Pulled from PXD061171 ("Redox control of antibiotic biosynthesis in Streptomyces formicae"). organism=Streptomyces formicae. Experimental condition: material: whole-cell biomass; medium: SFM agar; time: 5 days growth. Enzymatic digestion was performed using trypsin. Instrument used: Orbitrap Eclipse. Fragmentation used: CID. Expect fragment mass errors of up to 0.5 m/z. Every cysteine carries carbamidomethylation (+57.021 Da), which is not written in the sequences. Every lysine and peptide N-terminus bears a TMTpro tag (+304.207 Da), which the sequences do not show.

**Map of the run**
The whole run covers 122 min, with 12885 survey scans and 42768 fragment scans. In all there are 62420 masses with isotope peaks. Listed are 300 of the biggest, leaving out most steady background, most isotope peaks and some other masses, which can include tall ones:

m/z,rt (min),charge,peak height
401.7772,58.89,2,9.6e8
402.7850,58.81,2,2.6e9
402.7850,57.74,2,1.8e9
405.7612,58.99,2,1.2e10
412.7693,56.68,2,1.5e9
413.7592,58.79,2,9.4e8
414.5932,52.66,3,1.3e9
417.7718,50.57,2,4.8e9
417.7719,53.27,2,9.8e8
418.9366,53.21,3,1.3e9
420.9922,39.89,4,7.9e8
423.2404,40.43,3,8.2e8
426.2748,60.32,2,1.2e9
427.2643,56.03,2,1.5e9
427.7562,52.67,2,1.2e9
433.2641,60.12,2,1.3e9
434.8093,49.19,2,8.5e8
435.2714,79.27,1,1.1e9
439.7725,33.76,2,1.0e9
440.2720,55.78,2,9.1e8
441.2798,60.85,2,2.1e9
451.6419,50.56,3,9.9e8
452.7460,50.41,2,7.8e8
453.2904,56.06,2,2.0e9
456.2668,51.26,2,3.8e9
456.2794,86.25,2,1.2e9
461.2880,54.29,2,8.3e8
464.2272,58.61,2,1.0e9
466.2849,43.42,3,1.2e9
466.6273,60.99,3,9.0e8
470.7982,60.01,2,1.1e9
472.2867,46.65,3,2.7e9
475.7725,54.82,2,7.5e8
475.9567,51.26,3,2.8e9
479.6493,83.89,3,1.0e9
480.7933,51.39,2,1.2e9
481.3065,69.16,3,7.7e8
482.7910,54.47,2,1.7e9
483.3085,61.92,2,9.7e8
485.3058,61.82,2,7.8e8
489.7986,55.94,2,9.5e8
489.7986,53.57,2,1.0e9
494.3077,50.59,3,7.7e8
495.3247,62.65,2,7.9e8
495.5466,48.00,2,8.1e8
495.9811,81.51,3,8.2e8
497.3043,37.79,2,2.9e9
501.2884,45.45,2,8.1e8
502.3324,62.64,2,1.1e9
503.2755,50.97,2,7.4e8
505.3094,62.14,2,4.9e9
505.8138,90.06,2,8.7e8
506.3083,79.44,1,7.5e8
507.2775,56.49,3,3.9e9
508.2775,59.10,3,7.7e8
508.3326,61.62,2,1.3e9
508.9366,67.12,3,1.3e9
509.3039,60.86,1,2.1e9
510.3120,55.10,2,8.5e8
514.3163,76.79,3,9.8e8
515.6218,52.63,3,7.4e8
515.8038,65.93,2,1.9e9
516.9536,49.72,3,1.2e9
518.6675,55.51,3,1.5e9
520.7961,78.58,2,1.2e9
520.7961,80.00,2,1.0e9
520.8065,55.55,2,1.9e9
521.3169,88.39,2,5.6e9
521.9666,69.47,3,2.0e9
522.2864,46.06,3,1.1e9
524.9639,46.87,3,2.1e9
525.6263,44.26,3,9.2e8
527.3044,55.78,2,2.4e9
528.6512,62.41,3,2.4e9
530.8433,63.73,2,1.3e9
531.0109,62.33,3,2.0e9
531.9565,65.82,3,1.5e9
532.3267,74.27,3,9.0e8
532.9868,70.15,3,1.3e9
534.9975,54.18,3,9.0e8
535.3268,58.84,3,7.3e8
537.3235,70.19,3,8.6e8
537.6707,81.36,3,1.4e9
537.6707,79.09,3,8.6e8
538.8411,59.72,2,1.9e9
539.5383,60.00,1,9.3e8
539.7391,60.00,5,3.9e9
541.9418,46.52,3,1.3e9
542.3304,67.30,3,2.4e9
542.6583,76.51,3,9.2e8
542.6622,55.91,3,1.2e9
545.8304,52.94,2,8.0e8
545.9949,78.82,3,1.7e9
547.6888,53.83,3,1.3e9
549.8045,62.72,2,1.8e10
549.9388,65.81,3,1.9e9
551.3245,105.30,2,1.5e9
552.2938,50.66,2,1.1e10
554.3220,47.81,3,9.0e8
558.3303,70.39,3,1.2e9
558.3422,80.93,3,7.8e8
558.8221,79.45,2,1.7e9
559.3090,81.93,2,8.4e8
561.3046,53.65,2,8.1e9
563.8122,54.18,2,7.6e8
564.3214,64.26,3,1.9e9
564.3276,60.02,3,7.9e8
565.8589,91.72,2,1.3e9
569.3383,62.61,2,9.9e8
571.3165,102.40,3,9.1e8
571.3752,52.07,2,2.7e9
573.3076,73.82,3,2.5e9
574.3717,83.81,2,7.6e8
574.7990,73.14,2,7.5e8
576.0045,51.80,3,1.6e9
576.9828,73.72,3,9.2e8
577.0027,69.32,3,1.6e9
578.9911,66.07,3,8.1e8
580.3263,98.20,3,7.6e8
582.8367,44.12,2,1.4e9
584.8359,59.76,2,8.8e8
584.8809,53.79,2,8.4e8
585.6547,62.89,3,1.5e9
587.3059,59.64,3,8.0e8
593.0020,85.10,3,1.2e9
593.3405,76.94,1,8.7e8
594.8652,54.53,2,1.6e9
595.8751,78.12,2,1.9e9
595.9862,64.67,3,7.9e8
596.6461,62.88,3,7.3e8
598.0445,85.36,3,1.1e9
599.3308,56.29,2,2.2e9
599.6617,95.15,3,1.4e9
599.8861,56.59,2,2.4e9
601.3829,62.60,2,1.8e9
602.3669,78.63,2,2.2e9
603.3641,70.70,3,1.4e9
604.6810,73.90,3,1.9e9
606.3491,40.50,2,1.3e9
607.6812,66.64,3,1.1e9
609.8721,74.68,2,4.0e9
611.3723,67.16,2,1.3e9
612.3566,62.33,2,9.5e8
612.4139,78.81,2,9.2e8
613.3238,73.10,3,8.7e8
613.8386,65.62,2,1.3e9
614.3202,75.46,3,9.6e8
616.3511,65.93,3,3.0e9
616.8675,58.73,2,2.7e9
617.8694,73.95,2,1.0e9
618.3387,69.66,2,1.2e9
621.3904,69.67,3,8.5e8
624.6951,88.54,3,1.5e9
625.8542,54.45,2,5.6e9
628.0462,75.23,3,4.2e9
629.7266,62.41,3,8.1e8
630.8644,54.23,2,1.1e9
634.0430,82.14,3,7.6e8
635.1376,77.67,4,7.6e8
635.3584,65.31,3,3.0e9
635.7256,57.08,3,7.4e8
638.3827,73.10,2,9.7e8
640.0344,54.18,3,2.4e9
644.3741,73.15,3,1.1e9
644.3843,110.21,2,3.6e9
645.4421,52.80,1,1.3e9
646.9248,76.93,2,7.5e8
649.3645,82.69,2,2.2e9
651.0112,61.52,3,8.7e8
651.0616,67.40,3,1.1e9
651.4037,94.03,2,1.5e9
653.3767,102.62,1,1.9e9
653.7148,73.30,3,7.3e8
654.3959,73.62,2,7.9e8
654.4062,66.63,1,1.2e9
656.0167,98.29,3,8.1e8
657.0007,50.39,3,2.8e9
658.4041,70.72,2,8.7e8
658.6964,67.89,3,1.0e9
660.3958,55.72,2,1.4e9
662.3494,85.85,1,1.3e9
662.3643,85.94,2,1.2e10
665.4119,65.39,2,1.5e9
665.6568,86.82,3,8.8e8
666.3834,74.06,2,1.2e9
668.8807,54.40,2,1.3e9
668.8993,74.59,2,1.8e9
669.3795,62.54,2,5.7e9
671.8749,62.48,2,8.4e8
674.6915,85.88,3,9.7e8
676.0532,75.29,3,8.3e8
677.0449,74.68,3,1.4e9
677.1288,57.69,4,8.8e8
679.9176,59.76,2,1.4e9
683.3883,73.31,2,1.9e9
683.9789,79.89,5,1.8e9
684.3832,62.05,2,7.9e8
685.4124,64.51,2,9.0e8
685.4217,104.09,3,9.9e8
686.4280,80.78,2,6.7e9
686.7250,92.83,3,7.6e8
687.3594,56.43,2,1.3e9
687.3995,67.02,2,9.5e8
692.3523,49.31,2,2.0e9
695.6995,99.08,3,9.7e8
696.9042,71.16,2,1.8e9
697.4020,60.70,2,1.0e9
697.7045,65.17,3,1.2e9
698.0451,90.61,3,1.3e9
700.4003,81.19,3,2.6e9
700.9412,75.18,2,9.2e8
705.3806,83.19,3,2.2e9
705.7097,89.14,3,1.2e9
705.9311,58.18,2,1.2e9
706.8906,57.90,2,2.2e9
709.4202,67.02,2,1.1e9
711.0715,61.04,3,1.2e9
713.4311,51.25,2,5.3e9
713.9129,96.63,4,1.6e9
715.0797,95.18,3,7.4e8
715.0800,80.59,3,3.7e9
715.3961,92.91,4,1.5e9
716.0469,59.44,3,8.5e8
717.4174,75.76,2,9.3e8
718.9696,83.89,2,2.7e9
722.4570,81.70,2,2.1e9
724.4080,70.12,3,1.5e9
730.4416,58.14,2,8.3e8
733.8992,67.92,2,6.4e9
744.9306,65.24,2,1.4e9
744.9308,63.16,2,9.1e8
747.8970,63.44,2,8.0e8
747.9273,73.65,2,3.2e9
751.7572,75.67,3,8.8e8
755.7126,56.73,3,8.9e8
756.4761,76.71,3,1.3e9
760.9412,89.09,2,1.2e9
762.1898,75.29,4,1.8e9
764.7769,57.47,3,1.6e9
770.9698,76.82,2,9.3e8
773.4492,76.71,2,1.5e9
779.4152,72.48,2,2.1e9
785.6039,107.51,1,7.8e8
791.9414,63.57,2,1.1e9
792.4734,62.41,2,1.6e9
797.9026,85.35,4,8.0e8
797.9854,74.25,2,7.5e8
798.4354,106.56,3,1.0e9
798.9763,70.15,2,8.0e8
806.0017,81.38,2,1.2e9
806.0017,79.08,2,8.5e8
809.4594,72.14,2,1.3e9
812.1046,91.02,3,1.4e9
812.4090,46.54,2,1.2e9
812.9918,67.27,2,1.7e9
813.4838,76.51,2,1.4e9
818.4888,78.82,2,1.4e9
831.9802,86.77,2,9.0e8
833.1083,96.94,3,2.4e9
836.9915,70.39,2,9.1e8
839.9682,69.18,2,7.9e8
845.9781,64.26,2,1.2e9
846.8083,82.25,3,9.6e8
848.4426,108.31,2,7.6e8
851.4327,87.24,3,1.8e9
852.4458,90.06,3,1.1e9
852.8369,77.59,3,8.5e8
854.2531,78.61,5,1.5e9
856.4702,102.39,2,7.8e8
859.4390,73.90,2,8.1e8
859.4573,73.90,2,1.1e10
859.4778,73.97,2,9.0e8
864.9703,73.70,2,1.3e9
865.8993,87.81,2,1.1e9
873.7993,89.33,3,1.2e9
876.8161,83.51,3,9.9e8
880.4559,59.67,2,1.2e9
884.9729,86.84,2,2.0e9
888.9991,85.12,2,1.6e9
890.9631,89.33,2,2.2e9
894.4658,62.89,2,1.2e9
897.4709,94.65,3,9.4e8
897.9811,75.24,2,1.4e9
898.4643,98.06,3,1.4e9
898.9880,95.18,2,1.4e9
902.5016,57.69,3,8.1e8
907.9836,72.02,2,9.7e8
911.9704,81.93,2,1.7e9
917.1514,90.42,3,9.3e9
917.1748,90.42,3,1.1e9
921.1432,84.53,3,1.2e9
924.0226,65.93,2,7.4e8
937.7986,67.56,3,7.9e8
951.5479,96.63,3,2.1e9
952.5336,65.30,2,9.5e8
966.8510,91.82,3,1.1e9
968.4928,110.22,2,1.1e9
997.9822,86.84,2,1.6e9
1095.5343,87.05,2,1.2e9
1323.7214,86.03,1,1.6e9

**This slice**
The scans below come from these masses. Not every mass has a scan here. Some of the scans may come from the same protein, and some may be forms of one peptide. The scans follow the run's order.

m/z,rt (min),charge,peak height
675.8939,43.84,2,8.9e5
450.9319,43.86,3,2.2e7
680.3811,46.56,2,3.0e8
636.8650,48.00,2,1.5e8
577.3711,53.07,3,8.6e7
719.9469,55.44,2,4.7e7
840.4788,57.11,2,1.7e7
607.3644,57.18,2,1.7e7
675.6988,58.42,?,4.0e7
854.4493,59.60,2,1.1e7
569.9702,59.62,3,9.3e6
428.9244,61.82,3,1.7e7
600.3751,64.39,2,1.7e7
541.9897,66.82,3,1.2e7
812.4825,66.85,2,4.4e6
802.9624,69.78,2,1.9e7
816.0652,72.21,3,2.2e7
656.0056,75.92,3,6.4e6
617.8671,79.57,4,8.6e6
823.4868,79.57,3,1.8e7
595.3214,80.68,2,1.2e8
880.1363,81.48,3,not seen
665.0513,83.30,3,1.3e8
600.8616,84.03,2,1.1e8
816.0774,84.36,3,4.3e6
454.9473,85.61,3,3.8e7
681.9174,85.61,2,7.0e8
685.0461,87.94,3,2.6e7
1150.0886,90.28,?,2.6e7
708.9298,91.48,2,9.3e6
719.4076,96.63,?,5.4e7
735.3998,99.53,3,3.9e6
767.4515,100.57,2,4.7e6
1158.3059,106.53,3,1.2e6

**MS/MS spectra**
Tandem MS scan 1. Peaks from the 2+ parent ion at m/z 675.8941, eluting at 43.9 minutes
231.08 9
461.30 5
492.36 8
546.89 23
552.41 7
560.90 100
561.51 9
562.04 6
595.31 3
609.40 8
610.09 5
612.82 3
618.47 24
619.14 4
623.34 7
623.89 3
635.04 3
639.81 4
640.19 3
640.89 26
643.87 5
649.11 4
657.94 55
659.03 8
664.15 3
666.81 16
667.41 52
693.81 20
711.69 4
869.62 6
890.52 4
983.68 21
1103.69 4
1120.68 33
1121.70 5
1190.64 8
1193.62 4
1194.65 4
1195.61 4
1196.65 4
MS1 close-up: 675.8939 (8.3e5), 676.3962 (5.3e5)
Candidate: RPVVINHPD
Estimated confidence: very strong
Fragment assignments: y2 231.08, b1 461.30, b6++ 492.36, b7++ 560.90, y5 595.31, b8++ 609.40, p-H2O++ 666.81, b5 869.62, y8 890.52, b6 983.68, b7-NH3 1103.69, b7 1120.68, b7 iso1 1121.70

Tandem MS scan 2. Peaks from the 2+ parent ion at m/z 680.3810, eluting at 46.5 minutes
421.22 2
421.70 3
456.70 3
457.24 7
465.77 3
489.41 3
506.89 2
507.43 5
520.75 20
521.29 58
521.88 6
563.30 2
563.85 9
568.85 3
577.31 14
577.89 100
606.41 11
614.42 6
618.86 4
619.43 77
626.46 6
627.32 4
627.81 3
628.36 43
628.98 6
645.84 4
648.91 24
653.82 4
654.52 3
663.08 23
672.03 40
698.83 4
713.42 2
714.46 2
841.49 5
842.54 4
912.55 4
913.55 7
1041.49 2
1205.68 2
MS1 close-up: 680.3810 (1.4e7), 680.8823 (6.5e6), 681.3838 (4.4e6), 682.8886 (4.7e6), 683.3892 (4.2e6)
Candidate: ALHSQAQLTS
Estimated confidence: very strong
Fragment assignments: b2 489.41, b7++ 521.29, b8++ 577.31, b3 626.46, b9++ 628.36, b4 713.42, b5 841.49, b6 912.55

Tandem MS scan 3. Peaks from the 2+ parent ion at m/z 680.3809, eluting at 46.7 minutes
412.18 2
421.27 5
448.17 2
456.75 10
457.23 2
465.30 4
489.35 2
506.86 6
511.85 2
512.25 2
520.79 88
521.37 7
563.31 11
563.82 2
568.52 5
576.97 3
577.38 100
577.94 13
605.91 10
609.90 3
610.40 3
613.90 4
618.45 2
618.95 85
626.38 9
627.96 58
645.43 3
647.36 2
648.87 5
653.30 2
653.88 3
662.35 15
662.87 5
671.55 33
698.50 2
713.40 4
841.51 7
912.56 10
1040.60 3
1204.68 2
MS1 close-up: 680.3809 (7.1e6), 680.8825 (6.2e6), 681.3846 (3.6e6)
The same precursor as scan 2 and at about the same time. Shared peaks include scan 2's b2, b3, b4, b5, b6, b7++, b8++ and b9++.
Candidate: ALHSQAQLTS
Estimated confidence: very strong
Fragment assignments: y4 448.17, b6++ 456.75, b2 489.35, b7++ 520.79, b8++ 577.38, b3 626.38, b9++ 627.96, p-H2O++ 671.55, b4 713.40, b5 841.51, b6 912.56, b7 1040.60

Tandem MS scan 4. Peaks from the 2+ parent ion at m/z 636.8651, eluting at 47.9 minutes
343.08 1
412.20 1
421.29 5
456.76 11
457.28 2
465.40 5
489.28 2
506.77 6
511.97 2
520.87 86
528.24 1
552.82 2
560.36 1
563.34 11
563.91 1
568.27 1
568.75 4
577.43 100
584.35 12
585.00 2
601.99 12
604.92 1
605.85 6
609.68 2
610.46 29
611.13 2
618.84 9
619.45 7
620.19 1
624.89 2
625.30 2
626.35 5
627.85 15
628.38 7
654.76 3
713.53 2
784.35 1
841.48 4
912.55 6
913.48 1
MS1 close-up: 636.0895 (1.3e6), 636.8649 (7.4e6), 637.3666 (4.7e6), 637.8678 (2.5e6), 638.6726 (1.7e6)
Compared with scan 3, this peptide measures about 87.03 Da lighter. Shared peaks include that scan's b3, b4, b5, b6, b6++, b7++ and b8++.
Candidate: ALHSQAQLT
Estimated confidence: very strong
Fragment assignments: b6++ 456.76, b7++ 520.87, b8++ 577.43, b3 626.35, p-H2O++ 627.85, b4 713.53, b5 841.48, b6 912.55, b6 iso1 913.48

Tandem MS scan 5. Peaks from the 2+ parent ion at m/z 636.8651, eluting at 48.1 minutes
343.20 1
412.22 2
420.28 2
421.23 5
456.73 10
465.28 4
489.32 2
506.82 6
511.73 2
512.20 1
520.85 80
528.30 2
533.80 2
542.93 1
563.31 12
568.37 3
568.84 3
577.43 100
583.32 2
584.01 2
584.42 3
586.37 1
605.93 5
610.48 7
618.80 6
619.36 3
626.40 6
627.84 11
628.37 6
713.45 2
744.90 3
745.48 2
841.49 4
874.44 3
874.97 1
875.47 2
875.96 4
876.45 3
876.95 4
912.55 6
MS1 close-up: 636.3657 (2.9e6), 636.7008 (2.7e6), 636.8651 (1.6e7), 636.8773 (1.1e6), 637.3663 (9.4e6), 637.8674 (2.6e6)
Same precursor as scan 4 and at about the same time. Shared peaks include scan 4's b3, b4, b5, b6, b6++, b7++ and b8++.
Candidate: ALHSQAQLT
Estimated confidence: very strong
Fragment assignments: b6++ 456.73, b7++ 520.85, b8++ 577.43, b3 626.40, p-H2O++ 627.84, b4 713.45, b5 841.49, b6 912.55

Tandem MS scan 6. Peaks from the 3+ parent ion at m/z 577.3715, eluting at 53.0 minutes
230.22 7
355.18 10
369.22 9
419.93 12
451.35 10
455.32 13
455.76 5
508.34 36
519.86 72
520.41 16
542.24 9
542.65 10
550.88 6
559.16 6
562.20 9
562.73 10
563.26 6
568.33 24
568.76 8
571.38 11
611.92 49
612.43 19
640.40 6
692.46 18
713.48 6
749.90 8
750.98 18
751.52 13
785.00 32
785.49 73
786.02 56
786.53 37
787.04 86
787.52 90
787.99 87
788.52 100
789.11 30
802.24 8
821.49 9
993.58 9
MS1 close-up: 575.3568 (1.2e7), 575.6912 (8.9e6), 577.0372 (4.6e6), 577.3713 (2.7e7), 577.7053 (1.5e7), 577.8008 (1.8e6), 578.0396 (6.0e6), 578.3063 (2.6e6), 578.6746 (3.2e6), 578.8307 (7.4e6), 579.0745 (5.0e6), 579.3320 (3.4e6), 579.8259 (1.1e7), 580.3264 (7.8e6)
Candidate: KTAELAGK
Estimated confidence: very strong
Fragment assignments: b1++ 369.22, b2++ 419.93, y1 451.35, b3++ 455.32, y2 508.34, b4++ 519.86, p-H2O+++ 571.38, b6++ 611.92, b7++ 640.40, y4 692.46, y5 821.49, y7 993.58

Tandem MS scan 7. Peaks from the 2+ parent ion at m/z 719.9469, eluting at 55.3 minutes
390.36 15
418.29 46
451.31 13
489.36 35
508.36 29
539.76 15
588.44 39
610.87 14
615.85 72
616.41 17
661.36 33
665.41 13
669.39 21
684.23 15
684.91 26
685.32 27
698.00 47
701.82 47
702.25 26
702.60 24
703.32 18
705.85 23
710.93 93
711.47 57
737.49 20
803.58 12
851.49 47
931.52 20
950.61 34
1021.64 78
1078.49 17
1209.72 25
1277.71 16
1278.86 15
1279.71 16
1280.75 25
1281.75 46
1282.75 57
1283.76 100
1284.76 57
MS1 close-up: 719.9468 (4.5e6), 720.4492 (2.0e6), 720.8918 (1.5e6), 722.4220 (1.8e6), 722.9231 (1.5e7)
Candidate: none found

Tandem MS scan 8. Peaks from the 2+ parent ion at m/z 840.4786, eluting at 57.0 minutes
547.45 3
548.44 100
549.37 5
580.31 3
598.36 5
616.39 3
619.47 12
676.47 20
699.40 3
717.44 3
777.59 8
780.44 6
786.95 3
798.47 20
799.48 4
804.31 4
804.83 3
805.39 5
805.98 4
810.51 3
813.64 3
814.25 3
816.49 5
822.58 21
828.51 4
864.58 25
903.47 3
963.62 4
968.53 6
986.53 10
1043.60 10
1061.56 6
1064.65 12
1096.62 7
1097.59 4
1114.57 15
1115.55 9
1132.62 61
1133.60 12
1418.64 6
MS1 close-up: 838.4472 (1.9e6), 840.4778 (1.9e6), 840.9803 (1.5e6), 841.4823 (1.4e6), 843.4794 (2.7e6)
Candidate: unidentified

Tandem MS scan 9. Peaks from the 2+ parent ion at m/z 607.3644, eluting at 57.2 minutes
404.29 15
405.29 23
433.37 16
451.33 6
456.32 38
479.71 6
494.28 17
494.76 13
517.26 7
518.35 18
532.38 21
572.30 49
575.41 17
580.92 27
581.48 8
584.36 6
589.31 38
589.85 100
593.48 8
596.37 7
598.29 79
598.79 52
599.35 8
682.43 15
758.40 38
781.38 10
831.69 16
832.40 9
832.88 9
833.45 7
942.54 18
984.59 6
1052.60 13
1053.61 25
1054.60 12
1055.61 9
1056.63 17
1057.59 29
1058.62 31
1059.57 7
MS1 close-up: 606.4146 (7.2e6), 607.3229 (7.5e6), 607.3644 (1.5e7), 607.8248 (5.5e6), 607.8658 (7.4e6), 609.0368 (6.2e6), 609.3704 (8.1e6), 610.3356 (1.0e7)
Candidate: QVPELAPR
Estimated confidence: strong
Fragment assignments: a1 405.29, b1 433.37, y4 456.32, b2 532.38, p-H2O++ 598.29, y6 682.43, b4 758.40, y7 781.38, b6 942.54

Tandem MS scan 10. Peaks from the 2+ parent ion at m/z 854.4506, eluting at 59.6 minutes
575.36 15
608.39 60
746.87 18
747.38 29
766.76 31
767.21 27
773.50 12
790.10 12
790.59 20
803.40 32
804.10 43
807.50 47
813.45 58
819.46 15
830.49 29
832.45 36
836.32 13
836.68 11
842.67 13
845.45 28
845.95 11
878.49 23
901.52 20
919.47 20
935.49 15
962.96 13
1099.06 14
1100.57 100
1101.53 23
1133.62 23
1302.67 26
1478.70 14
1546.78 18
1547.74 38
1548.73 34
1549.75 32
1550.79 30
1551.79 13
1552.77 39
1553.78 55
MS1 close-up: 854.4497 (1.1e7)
Candidate: TSDAQAGPTPFGVR
Estimated confidence: strong
Fragment assignments: y5 575.36, b3 608.39, y7 773.50, b5 807.50, y8-NH3 813.45, y8 830.49, p-H2O++ 845.45, b6 878.49, y9 901.52, b7 935.49, y11 1100.57, y11 iso1 1101.53, b9 1133.62, y13 1302.67

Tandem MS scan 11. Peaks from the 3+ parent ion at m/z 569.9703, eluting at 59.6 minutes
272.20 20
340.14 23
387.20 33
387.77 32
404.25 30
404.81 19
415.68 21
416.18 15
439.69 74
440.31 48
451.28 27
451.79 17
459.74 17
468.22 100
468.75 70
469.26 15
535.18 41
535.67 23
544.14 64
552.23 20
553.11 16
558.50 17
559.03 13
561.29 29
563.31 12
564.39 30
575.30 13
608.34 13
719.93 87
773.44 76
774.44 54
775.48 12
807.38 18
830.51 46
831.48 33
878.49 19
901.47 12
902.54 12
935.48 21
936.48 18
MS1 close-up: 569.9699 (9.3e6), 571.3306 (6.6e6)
The same neutral mass as scan 10, in a different charge state and at about the same time. The peaks in common include that scan's b5, b6, b7, y5, y7, y8 and y9.
Candidate: TSDAQAGPTPFGVR
Estimated confidence: strong
Fragment assignments: y7++ 387.20, y8++ 415.68, y9++ 451.28, b7++ 468.22, p-H2O+++ 564.39, y5 575.30, b3 or y12++ 608.34, y7 773.44, b5 807.38, y8 830.51, b6 878.49, y9 901.47, b7 935.48

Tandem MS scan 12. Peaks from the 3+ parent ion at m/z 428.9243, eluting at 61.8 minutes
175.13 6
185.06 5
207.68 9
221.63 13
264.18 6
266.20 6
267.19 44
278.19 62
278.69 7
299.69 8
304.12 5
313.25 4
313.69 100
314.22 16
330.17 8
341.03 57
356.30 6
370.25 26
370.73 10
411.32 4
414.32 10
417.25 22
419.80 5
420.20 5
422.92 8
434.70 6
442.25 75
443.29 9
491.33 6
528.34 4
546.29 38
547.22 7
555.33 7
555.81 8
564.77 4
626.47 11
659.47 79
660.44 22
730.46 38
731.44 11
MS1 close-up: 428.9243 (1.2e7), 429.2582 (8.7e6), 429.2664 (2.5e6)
Candidate: HLALELER
Estimated confidence: very strong
Fragment assignments: y1 175.13, b1++ 221.63, b2++ 278.19, y2 304.12, b3++ 313.69, y5++ 330.17, b4++ 370.25, a1 414.32, y3 417.25, b5++ 434.70, b1 442.25, b1 iso1 443.29, b6++ 491.33, y4-H2O 528.34, y4 546.29, y4 iso1 547.22, b2 555.33, b7++ 555.81, b3 626.47, y5 659.47, y5 iso1 660.44, y6 730.46, y6 iso1 731.44

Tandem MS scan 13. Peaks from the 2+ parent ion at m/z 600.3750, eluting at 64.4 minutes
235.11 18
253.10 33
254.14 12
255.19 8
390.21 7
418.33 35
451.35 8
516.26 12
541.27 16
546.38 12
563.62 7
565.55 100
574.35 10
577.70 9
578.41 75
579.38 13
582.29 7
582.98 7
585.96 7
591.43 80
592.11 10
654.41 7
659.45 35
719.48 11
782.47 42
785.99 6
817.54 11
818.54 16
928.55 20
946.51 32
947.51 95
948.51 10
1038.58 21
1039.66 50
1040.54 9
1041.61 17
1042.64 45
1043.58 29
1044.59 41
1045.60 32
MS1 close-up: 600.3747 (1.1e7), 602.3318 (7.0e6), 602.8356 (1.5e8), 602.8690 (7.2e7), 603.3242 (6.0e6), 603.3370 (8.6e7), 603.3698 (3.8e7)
Candidate: LGALPATPR
Estimated confidence: very strong
Fragment assignments: a1 390.21, b1 418.33, y5 541.27, b3 546.38, p-H2O++ 591.43, y6 654.41, b4 659.45, y8 782.47, b7 928.55

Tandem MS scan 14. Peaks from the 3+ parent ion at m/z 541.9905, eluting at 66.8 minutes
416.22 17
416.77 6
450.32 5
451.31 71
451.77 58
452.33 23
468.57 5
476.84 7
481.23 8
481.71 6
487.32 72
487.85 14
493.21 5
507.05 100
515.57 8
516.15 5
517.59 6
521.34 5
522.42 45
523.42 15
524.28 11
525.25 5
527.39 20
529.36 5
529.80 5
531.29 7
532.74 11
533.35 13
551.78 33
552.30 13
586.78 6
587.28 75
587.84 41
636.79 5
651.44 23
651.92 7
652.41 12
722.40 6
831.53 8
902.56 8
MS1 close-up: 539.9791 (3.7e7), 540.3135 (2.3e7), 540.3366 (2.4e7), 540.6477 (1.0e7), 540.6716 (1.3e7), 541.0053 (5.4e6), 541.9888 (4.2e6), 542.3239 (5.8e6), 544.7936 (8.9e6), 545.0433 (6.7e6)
Candidate: QDVLAAAEAK
Estimated confidence: very strong
Fragment assignments: b5++ 416.22, y1 451.31, b6++ 451.77, b7++ 487.32, y2 522.42, y2 iso1 523.42, b2-NH3 531.29, b8++ 551.78, b9++ 587.28, y3 651.44, y4 722.40, b5 831.53, b6 902.56

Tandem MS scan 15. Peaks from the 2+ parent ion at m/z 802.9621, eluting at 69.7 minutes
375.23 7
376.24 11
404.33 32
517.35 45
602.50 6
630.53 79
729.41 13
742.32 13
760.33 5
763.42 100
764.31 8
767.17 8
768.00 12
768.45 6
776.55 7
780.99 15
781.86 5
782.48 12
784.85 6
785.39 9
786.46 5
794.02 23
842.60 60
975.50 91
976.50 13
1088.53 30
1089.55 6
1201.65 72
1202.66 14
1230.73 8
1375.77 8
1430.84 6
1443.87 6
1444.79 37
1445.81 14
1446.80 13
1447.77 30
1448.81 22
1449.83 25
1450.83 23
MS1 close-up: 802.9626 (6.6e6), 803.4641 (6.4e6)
Candidate: VLLPDGTTETVR
Estimated confidence: very strong
Fragment assignments: y3 375.23, a1 376.24, b1 404.33, b2 517.35, a3 602.50, b3 630.53, y7 763.42, y7 iso1 764.31, p-H2O++ 794.02, b5 842.60, y9 975.50, y9 iso1 976.50, y10 1088.53, y10 iso1 1089.55, y11 1201.65, y11 iso1 1202.66, b9 1230.73, b11 1430.84

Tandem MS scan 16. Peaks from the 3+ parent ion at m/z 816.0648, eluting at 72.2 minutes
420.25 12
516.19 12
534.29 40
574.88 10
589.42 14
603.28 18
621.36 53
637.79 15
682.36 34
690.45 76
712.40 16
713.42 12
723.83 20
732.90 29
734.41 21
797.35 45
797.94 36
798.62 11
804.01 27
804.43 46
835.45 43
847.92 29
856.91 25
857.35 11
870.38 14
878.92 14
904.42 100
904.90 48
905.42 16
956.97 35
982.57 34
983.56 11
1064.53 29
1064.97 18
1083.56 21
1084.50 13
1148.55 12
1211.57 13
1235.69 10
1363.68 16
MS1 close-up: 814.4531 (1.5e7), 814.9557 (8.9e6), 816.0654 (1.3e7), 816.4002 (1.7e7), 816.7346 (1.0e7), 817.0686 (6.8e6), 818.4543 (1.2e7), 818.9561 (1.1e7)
Candidate: GGGLTPDDMSGATFTISNTGSR
Estimated confidence: very strong
Fragment assignments: y4 420.25, y5-H2O 516.19, y5 534.29, b9++ 574.88, b4 589.42, y6-H2O 603.28, y6 621.36, b11-H2O++ 637.79, b12++ 682.36, b5 690.45, b13-H2O++ 723.83, b13++ 732.90, y7 734.41, b14-H2O++ 797.35, y8 835.45, b15-H2O++ 847.92, b15++ 856.91, y17-NH3++ or y17-H2O++ 870.38, y17++ 878.92, b16-H2O++ 904.42, b17++ 956.97, y9 982.57, y9 iso1 983.56, b19++ 1064.53, y10 1083.56, y10 iso1 1084.50, b9 1148.55, y12 1211.57, b10 1235.69, b12 1363.68

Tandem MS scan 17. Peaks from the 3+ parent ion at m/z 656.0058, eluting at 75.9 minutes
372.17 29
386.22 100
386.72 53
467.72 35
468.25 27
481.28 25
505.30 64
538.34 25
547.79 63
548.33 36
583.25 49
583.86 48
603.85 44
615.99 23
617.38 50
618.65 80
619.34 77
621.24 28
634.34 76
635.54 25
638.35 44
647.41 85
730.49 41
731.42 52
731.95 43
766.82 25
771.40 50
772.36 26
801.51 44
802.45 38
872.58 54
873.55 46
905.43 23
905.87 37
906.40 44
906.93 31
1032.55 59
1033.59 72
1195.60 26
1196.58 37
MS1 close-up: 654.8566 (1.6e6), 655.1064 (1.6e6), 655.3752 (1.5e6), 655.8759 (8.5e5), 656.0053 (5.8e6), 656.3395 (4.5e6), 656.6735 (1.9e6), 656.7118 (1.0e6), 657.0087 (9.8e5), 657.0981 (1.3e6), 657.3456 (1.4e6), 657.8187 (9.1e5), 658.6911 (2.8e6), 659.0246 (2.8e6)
Candidate: AEEHYCAALSLLER
Estimated confidence: very strong
Fragment assignments: b4++ 386.22, b5++ 467.72, b2 505.30, b6++ 547.79, b7++ 583.25, y5 617.38, b8++ 618.65, b3 634.34, b3 iso1 635.54, y6 730.49, y12++ 731.42, b11-H2O++ or b11-NH3++ 766.82, b4 771.40, b4 iso1 772.36, y7 801.51, y8 872.58, y9 1032.55, y10 1195.60

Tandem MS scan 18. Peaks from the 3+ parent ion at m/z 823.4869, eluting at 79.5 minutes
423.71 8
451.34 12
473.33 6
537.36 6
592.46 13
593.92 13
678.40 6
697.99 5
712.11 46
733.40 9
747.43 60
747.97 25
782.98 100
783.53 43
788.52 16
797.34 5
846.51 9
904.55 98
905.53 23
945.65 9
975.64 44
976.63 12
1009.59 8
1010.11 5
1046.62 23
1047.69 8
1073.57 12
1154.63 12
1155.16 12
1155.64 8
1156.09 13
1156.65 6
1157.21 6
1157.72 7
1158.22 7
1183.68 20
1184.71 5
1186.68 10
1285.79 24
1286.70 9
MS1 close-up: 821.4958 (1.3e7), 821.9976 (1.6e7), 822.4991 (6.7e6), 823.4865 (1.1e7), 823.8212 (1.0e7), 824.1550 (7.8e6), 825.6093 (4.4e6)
Candidate: VNTNIVQIVHAAPENIK
Estimated confidence: very strong
Fragment assignments: b5++ 423.71, y1 451.34, b6++ 473.33, b7++ 537.36, y8++ 592.46, b8++ 593.92, y3 678.40, b10++ 712.11, b4 733.40, b11++ 747.43, b12++ 782.98, b5 846.51, y5 904.55, y5 iso1 905.53, b6 945.65, y6 975.64, y6 iso1 976.63, b16++ 1009.59, y7 1046.62, y7 iso1 1047.69, b7 1073.57, y8 1183.68, y8 iso1 1184.71, b8 1186.68, b9 1285.79, b9 iso1 1286.70

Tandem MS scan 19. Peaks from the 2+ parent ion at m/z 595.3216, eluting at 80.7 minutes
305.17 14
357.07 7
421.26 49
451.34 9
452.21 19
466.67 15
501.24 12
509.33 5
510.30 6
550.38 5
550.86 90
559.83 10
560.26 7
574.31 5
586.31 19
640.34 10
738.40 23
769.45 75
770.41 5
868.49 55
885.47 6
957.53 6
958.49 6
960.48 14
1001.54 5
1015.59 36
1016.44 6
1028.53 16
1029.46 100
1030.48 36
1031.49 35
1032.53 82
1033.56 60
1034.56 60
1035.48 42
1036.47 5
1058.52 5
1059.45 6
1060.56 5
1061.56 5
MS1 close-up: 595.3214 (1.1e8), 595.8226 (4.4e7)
Candidate: FGMEVFR
Estimated confidence: very strong
Fragment assignments: y2-NH3 305.17, y3 421.26, b1 452.21, b2 509.33, y4 550.38, p-H2O++ 586.31, b3 640.34, y6 738.40, b4 769.45, b4 iso1 770.41, b5 868.49, b6 1015.59, b6 iso1 1016.44

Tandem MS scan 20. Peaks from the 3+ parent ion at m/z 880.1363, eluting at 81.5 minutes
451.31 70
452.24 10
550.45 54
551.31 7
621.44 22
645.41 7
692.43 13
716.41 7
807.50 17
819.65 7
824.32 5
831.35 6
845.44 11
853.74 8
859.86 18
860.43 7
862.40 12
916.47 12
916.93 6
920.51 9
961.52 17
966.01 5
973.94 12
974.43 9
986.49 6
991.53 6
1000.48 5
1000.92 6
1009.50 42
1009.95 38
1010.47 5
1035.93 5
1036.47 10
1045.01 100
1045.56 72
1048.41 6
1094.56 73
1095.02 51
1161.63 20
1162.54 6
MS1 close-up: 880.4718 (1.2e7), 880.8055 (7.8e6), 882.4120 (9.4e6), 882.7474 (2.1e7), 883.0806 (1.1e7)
Candidate: GPSVANMSLGGGADEALDAAVK
Estimated confidence: very strong
Fragment assignments: y1 451.31, y1 iso1 452.24, y2 550.45, y2 iso1 551.31, y3 621.44, b4 645.41, y4 692.43, b5 716.41, y5 807.50, b15++ 824.32, b16++ 859.86, b17++ 916.47, y6 920.51, b7 961.52, b18++ 973.94, y7 991.53, b19-H2O++ 1000.48, b19++ 1009.50, b20-H2O++ 1035.93, b20++ 1045.01, b8 1048.41, b21++ 1094.56, b9 1161.63, b9 iso1 1162.54

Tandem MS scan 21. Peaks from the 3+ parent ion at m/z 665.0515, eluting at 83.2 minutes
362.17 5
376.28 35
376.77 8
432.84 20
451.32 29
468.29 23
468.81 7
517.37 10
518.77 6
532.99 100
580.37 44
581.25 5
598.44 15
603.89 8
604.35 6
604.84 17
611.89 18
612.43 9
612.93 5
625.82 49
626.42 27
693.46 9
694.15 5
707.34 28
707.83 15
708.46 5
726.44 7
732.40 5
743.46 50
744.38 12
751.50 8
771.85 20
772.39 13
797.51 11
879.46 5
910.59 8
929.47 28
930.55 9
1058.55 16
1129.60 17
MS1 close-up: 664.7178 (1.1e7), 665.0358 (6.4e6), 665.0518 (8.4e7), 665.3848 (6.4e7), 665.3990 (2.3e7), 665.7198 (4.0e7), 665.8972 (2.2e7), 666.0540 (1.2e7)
Candidate: VLPHIAEWYEK
Estimated confidence: very strong
Fragment assignments: a1 376.28, b5++ 432.84, y1 451.32, b6++ 468.29, b2 517.37, b7++ 532.99, y2 580.37, y2 iso1 581.25, b8++ 625.82, b9++ 707.34, y3-NH3 726.44, y3 743.46, y3 iso1 744.38, b4 751.50, b10++ 771.85, y4 929.47, y4 iso1 930.55, y5 1058.55, y6 1129.60

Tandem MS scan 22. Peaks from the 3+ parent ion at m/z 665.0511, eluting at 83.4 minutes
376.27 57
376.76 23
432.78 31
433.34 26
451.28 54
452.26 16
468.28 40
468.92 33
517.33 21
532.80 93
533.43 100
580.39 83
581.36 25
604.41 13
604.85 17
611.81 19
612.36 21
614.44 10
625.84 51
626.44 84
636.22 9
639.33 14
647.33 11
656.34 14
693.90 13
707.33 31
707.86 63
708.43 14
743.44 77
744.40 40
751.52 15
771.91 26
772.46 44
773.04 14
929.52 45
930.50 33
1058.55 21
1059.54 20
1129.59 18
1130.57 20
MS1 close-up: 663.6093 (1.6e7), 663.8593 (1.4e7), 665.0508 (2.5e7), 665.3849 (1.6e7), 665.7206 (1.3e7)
Same precursor as scan 21 and at about the same time. Shared peaks include that scan's b8++, b10++, y1, y2, y3, y4, y5 and y6.
Candidate: VLPHIAEWYEK
Estimated confidence: very strong
Fragment assignments: a1 or b4++ 376.27, b5++ 432.78, y1 451.28, y1 iso1 452.26, b6++ 468.28, b2 517.33, b7++ 532.80, y2 580.39, y2 iso1 581.36, b3 614.44, b8++ 625.84, b9++ 707.86, y3 743.44, y3 iso1 744.40, b4 751.52, b10++ 771.91, y4 929.52, y4 iso1 930.50, y5 1058.55, y6 1129.59

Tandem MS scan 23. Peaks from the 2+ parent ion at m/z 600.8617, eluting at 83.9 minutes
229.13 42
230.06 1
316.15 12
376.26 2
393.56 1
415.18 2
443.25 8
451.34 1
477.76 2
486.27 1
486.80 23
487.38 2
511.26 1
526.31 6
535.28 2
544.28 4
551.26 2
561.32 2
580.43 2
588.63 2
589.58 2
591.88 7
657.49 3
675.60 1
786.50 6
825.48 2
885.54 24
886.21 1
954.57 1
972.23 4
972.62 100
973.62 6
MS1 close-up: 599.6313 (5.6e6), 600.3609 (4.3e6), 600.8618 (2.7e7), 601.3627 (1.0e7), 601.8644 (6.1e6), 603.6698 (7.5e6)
Candidate: APALEVSPL
Estimated confidence: very strong
Fragment assignments: y2 229.13, y3 316.15, b1 376.26, p-H2O++ 591.88, b5 786.50, y8 825.48, b6 885.54, b7-H2O 954.57, b7 972.62, b7 iso1 973.62

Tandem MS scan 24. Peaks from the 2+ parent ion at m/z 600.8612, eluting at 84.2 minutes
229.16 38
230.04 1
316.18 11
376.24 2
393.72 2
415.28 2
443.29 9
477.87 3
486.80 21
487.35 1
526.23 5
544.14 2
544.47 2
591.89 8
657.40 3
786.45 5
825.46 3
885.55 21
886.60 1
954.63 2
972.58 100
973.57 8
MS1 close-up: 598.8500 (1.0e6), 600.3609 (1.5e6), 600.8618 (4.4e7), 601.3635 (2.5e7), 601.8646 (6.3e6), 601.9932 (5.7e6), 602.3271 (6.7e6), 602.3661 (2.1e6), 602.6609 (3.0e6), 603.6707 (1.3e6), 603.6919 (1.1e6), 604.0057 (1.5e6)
The same precursor as scan 23 and at about the same time. The peaks in common include scan 23's b1, b5, b6, b7, y2, y3 and y8.
Candidate: APALEVSPL
Estimated confidence: very strong
Fragment assignments: y2 229.16, y3 316.18, b1 376.24, y4 415.28, p-H2O++ 591.89, b5 786.45, y8 825.46, b6 885.55, b6 iso1 886.60, b7-H2O 954.63, b7 972.58, b7 iso1 973.57

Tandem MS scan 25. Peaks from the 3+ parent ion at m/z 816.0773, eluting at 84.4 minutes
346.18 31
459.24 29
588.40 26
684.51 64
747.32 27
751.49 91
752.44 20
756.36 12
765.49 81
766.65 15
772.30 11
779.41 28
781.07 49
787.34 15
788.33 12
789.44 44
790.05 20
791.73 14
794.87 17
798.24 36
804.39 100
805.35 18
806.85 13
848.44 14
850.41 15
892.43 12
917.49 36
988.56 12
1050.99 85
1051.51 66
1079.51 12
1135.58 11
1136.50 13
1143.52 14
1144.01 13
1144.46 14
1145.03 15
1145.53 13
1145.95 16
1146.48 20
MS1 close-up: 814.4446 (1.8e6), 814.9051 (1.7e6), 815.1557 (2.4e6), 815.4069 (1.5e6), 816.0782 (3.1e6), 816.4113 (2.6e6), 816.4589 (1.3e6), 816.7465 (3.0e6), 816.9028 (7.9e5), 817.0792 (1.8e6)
Candidate: LVAYPTDSCFALGCQLGNR
Estimated confidence: very strong
Fragment assignments: y3 346.18, y4 459.24, b3 588.40, y6 747.32, b4 751.49, b4 iso1 752.44, b11-H2O++ 756.36, b11++ 765.49, y7-NH3 787.34, y7 804.39, y7 iso1 805.35, b5 or y15++ 848.44, b13++ 850.41, y8 917.49, y9 988.56, b16++ 1050.99, b17++ 1079.51, y10 1135.58, b18++ 1136.50

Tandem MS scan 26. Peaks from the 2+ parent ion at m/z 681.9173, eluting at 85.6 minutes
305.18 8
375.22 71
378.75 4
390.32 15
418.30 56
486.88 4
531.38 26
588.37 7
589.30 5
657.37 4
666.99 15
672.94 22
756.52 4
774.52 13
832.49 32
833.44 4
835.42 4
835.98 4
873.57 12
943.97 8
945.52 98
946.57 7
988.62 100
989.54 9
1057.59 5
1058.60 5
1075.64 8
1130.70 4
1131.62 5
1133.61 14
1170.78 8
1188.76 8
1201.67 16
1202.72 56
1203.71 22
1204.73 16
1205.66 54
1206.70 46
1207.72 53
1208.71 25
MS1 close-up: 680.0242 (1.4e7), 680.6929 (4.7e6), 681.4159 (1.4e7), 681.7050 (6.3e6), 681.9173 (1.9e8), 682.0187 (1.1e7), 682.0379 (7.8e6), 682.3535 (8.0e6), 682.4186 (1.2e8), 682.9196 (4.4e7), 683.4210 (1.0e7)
Candidate: IIGSVVDSIR
Estimated confidence: very strong
Fragment assignments: y3 375.22, a1 390.32, b1 418.30, b2 531.38, b3 588.37, b4-H2O 657.37, p-H2O++ 672.94, b5-H2O 756.52, b5 774.52, y8 832.49, y8 iso1 833.44, b6 873.57, y9 945.52, y9 iso1 946.57, b7 988.62, b7 iso1 989.54, b8-H2O 1057.59, b8 1075.64, b9-H2O 1170.78, b9 1188.76

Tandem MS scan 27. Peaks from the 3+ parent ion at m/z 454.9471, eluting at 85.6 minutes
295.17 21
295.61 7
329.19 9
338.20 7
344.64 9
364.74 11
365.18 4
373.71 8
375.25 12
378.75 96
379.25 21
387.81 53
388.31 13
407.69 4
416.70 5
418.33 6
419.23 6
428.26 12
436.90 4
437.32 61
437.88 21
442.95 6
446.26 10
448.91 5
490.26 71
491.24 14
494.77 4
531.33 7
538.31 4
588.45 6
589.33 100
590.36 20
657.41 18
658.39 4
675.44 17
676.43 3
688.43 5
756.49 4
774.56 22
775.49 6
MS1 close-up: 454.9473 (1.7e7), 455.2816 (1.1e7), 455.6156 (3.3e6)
Same neutral mass as scan 26, at another charge and at about the same time. Recurring here: scan 26's b1, b2, b3, b5 and y3.
Candidate: IIGSVVDSIR
Estimated confidence: strong
Not ruled out: VLASVVDSIR - very weak
The evidence is split between these peptides.
Fragment assignments (first sequence): y5++ 295.17, y6++ 344.64, y3 375.25, b5-H2O++ 378.75, b5++ 387.81, y8++ 416.70, b1 418.33, b6-H2O++ 428.26, b6++ 437.32, y4 490.26, y4 iso1 491.24, b7++ 494.77, b2 531.33, b8++ 538.31, b3 588.45, y5 589.33, y5 iso1 590.36, b4-H2O 657.41, b4-H2O iso1 658.39, b4 675.44, b4 iso1 676.43, y6 688.43, b5-H2O 756.49, b5 774.56

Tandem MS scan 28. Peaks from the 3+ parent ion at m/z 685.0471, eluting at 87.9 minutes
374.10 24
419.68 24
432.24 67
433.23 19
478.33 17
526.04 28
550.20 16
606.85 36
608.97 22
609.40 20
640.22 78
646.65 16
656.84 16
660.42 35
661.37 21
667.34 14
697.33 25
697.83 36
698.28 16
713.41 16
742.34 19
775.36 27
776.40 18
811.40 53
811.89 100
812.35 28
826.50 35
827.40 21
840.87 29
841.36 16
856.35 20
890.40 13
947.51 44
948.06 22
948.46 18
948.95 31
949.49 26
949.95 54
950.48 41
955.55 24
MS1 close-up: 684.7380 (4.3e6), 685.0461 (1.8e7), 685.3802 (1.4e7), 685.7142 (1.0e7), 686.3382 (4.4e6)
Candidate: TRFEIVLDDLDGTVR
Estimated confidence: strong
Fragment assignments: b4++ 419.68, y4 432.24, y4 iso1 433.23, b6++ 526.04, y14+++ 550.20, b8++ 640.22, y6 660.42, b9++ 697.83, y7 775.36, b11++ 811.89, y8 890.40

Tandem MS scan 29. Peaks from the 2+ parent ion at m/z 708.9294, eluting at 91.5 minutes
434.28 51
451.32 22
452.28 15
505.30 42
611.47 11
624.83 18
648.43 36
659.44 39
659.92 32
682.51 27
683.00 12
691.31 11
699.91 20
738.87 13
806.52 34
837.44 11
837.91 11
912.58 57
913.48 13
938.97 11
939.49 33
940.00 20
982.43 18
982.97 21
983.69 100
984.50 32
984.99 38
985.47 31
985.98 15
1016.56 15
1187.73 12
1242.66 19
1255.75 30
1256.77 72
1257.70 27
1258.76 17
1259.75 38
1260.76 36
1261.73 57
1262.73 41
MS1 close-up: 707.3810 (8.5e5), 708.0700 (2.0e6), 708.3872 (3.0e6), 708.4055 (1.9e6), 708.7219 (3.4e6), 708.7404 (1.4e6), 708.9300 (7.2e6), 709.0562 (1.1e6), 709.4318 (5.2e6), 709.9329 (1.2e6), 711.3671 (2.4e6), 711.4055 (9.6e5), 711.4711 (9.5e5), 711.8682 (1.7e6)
Candidate: EAPGFPLLLR
Estimated confidence: very strong
Fragment assignments: b1 434.28, b2 505.30, y5 611.47, b4 659.44, p-H2O++ 699.91, b5 806.52, y8 912.58, y8 iso1 913.48, y9 983.69, y9 iso1 984.50, b7 1016.56, b9 1242.66

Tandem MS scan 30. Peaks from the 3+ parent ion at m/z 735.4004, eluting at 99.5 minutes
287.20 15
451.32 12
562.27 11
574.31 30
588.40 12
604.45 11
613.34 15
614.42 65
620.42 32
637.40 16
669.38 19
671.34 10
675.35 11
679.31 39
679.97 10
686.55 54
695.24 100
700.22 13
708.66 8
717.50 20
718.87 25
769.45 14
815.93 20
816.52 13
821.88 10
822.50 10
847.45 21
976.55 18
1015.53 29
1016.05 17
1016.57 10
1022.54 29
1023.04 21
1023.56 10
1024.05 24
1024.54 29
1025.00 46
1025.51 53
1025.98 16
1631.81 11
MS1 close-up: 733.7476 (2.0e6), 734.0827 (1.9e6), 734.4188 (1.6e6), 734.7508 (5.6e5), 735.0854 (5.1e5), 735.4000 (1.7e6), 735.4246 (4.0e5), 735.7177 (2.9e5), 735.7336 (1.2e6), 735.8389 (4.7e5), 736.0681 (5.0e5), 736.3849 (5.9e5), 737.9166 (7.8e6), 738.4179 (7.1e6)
Candidate: QELGDELQSLVDELRR
Estimated confidence: strong
Fragment assignments: y4++ 287.20, b2 562.27, y10++ 614.42, y5-NH3 671.34, b3 675.35, y11++ 679.31, y6-H2O 769.45, b12++ 816.52, y14++ 821.88, b5 847.45, b6 976.55, b15++ 1015.53, b12 1631.81

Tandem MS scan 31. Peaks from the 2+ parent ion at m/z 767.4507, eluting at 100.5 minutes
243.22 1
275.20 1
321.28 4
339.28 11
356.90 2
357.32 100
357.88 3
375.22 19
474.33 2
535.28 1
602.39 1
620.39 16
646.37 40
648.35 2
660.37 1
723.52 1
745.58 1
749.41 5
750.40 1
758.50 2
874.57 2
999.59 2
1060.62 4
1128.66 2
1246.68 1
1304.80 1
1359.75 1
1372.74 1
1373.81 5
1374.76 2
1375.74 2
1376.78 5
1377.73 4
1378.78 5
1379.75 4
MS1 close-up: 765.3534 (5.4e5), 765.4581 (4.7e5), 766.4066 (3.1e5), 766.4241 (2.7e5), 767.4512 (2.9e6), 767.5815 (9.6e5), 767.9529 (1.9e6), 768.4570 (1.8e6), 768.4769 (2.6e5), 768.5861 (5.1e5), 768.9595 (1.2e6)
Candidate: TELLLGEWLR
Estimated confidence: strong
Fragment assignments: y3 474.33, b2 535.28, a3 620.39, b3 648.35, p-H2O++ 758.50, b5 874.57, b7 1060.62, b8 1246.68, b9 1359.75

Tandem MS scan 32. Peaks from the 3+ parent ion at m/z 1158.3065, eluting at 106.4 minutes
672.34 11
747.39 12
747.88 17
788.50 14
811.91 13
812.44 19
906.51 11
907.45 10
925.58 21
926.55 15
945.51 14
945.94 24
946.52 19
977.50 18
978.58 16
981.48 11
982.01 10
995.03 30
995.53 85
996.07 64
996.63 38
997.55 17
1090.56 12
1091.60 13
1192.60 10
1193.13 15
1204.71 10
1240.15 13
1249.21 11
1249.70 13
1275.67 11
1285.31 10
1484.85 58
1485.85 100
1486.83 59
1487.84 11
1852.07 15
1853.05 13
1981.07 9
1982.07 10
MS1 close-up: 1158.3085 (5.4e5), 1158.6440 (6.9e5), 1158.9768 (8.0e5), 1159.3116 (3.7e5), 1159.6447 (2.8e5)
Candidate: STPVVHAPTPSDEPLGVPALLIASFPLDTAR
Estimated confidence: strong
Fragment assignments: y6 672.34, b12++ 747.88, b5 788.50, b13++ or y16-H2O++ 811.91, y8 906.51, b6 925.58, b6 iso1 926.55, b16++ 945.94, y9 977.50, b17++ 995.53, y10 1090.56, y21++ 1091.60, b21++ 1192.60, y14 1484.85

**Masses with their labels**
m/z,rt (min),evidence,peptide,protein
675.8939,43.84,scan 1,RPVVINHPD,Dihydrolipoamide acetyltransferase component of pyruvate dehydrogenase complex (A0A291Q6W9)
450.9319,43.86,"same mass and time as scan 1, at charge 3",RPVVINHPD,Dihydrolipoamide acetyltransferase component of pyruvate dehydrogenase complex (A0A291Q6W9)
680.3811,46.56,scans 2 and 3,ALHSQAQLTS,Dihydrolipoamide acetyltransferase component of pyruvate dehydrogenase complex (A0A291Q6W9)
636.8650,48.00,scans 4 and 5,ALHSQAQLT,Dihydrolipoamide acetyltransferase component of pyruvate dehydrogenase complex (A0A291Q6W9)
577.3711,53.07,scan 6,KTAELAGK,Dihydrolipoamide acetyltransferase component of pyruvate dehydrogenase complex (A0A291Q6W9)
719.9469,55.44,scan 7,unlabelled,-
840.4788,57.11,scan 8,unlabelled,-
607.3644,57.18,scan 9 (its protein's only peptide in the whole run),QVPELAPR,Amidohydrolase-related domain-containing protein (A0A291QK71) (rests on one peptide)
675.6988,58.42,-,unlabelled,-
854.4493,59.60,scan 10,TSDAQAGPTPFGVR,Putative hydrolytic protein (A0A291QGA4)
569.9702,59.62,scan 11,TSDAQAGPTPFGVR,Putative hydrolytic protein (A0A291QGA4)
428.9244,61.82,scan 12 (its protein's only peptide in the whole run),HLALELER,"Aminopeptidase YpdF (MP-, MA-, MS-, AP-, NP-specific) (A0A291Q451) (rests on one peptide)"
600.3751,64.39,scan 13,LGALPATPR,Molecular chaperone Hsp90 (A0A291QA26)
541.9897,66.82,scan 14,QDVLAAAEAK,Dihydrolipoamide acetyltransferase component of pyruvate dehydrogenase complex (A0A291Q6W9)
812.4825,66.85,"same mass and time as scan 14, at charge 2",QDVLAAAEAK,Dihydrolipoamide acetyltransferase component of pyruvate dehydrogenase complex (A0A291Q6W9)
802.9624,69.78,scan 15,VLLPDGTTETVR,Molecular chaperone Hsp90 (A0A291QA26)
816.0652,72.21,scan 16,GGGLTPDDMSGATFTISNTGSR,Dihydrolipoamide acetyltransferase component of pyruvate dehydrogenase complex (A0A291Q6W9)
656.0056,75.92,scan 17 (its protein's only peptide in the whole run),AEEHYCAALSLLER,Regulatory protein (A0A291QN79) (rests on one peptide)
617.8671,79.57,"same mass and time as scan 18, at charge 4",VNTNIVQIVHAAPENIK,Putative hydrolytic protein (A0A291QGA4)
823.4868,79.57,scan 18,VNTNIVQIVHAAPENIK,Putative hydrolytic protein (A0A291QGA4)
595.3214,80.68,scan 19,FGMEVFR,nuoB
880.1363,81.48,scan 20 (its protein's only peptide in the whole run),GPSVANMSLGGGADEALDAAVK,Alkaline serine exoprotease A (A0A291QHZ8) (rests on one peptide)
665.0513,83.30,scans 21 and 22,VLPHIAEWYEK,Glutaryl-CoA dehydrogenase (A0A291Q586)
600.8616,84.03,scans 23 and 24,APALEVSPL,Dihydrolipoamide acetyltransferase component of pyruvate dehydrogenase complex (A0A291Q6W9)
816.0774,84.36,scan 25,LVAYPTDSCFALGCQLGNR,"Putative YciO protein, TsaC/YrdC-like protein (A0A291Q1M2)"
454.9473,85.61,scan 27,IIGSVVDSIR,"Putative YciO protein, TsaC/YrdC-like protein (A0A291Q1M2)"
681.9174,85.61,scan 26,IIGSVVDSIR,"Putative YciO protein, TsaC/YrdC-like protein (A0A291Q1M2)"
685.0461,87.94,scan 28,TRFEIVLDDLDGTVR,Uncharacterized protein (A0A291QDF6)
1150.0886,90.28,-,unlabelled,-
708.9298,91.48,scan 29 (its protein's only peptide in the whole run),EAPGFPLLLR,LigA protein (A0A291Q0D9) (rests on one peptide)
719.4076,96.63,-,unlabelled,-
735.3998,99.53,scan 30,QELGDELQSLVDELRR,Uncharacterized protein (A0A291QDF6)
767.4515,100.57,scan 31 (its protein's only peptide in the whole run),TELLLGEWLR,Putative transcriptional regulator (A0A291Q572) (rests on one peptide)
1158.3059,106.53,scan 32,STPVVHAPTPSDEPLGVPALLIASFPLDTAR,Molecular chaperone Hsp90 (A0A291QA26)

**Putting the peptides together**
- Scans 1, 2, 3, 4, 5, 6, 14, 16, 23 and 24: 7 peptides of Dihydrolipoamide acetyltransferase component of pyruvate dehydrogenase complex (KY5_2166, A0A291Q6W9). These scans cover residues 317-326, 343-351, 372-381, 477-484, 487-508 and 533-541 of its 590 residues.
- Scans 10, 11 and 18: 2 peptides of Putative hydrolytic protein (KY5_5465, A0A291QGA4). These scans cover residues 72-85 and 382-398 of its 458 residues.
- Scans 13, 15 and 32: 3 peptides of Molecular chaperone Hsp90 (KY5_3622c, A0A291QA26). These scans cover residues 313-343, 586-594 and 798-809 of its 1070 residues.
- Scans 25, 26 and 27: 2 peptides of Putative YciO protein, TsaC/YrdC-like protein (KY5_0474, A0A291Q1M2). These scans cover residues 16-25 and 29-47 of its 206 residues.
- Scans 28 and 30: 2 peptides of Uncharacterized protein (KY5_4624, A0A291QDF6). These scans cover residues 83-113 of its 167 residues.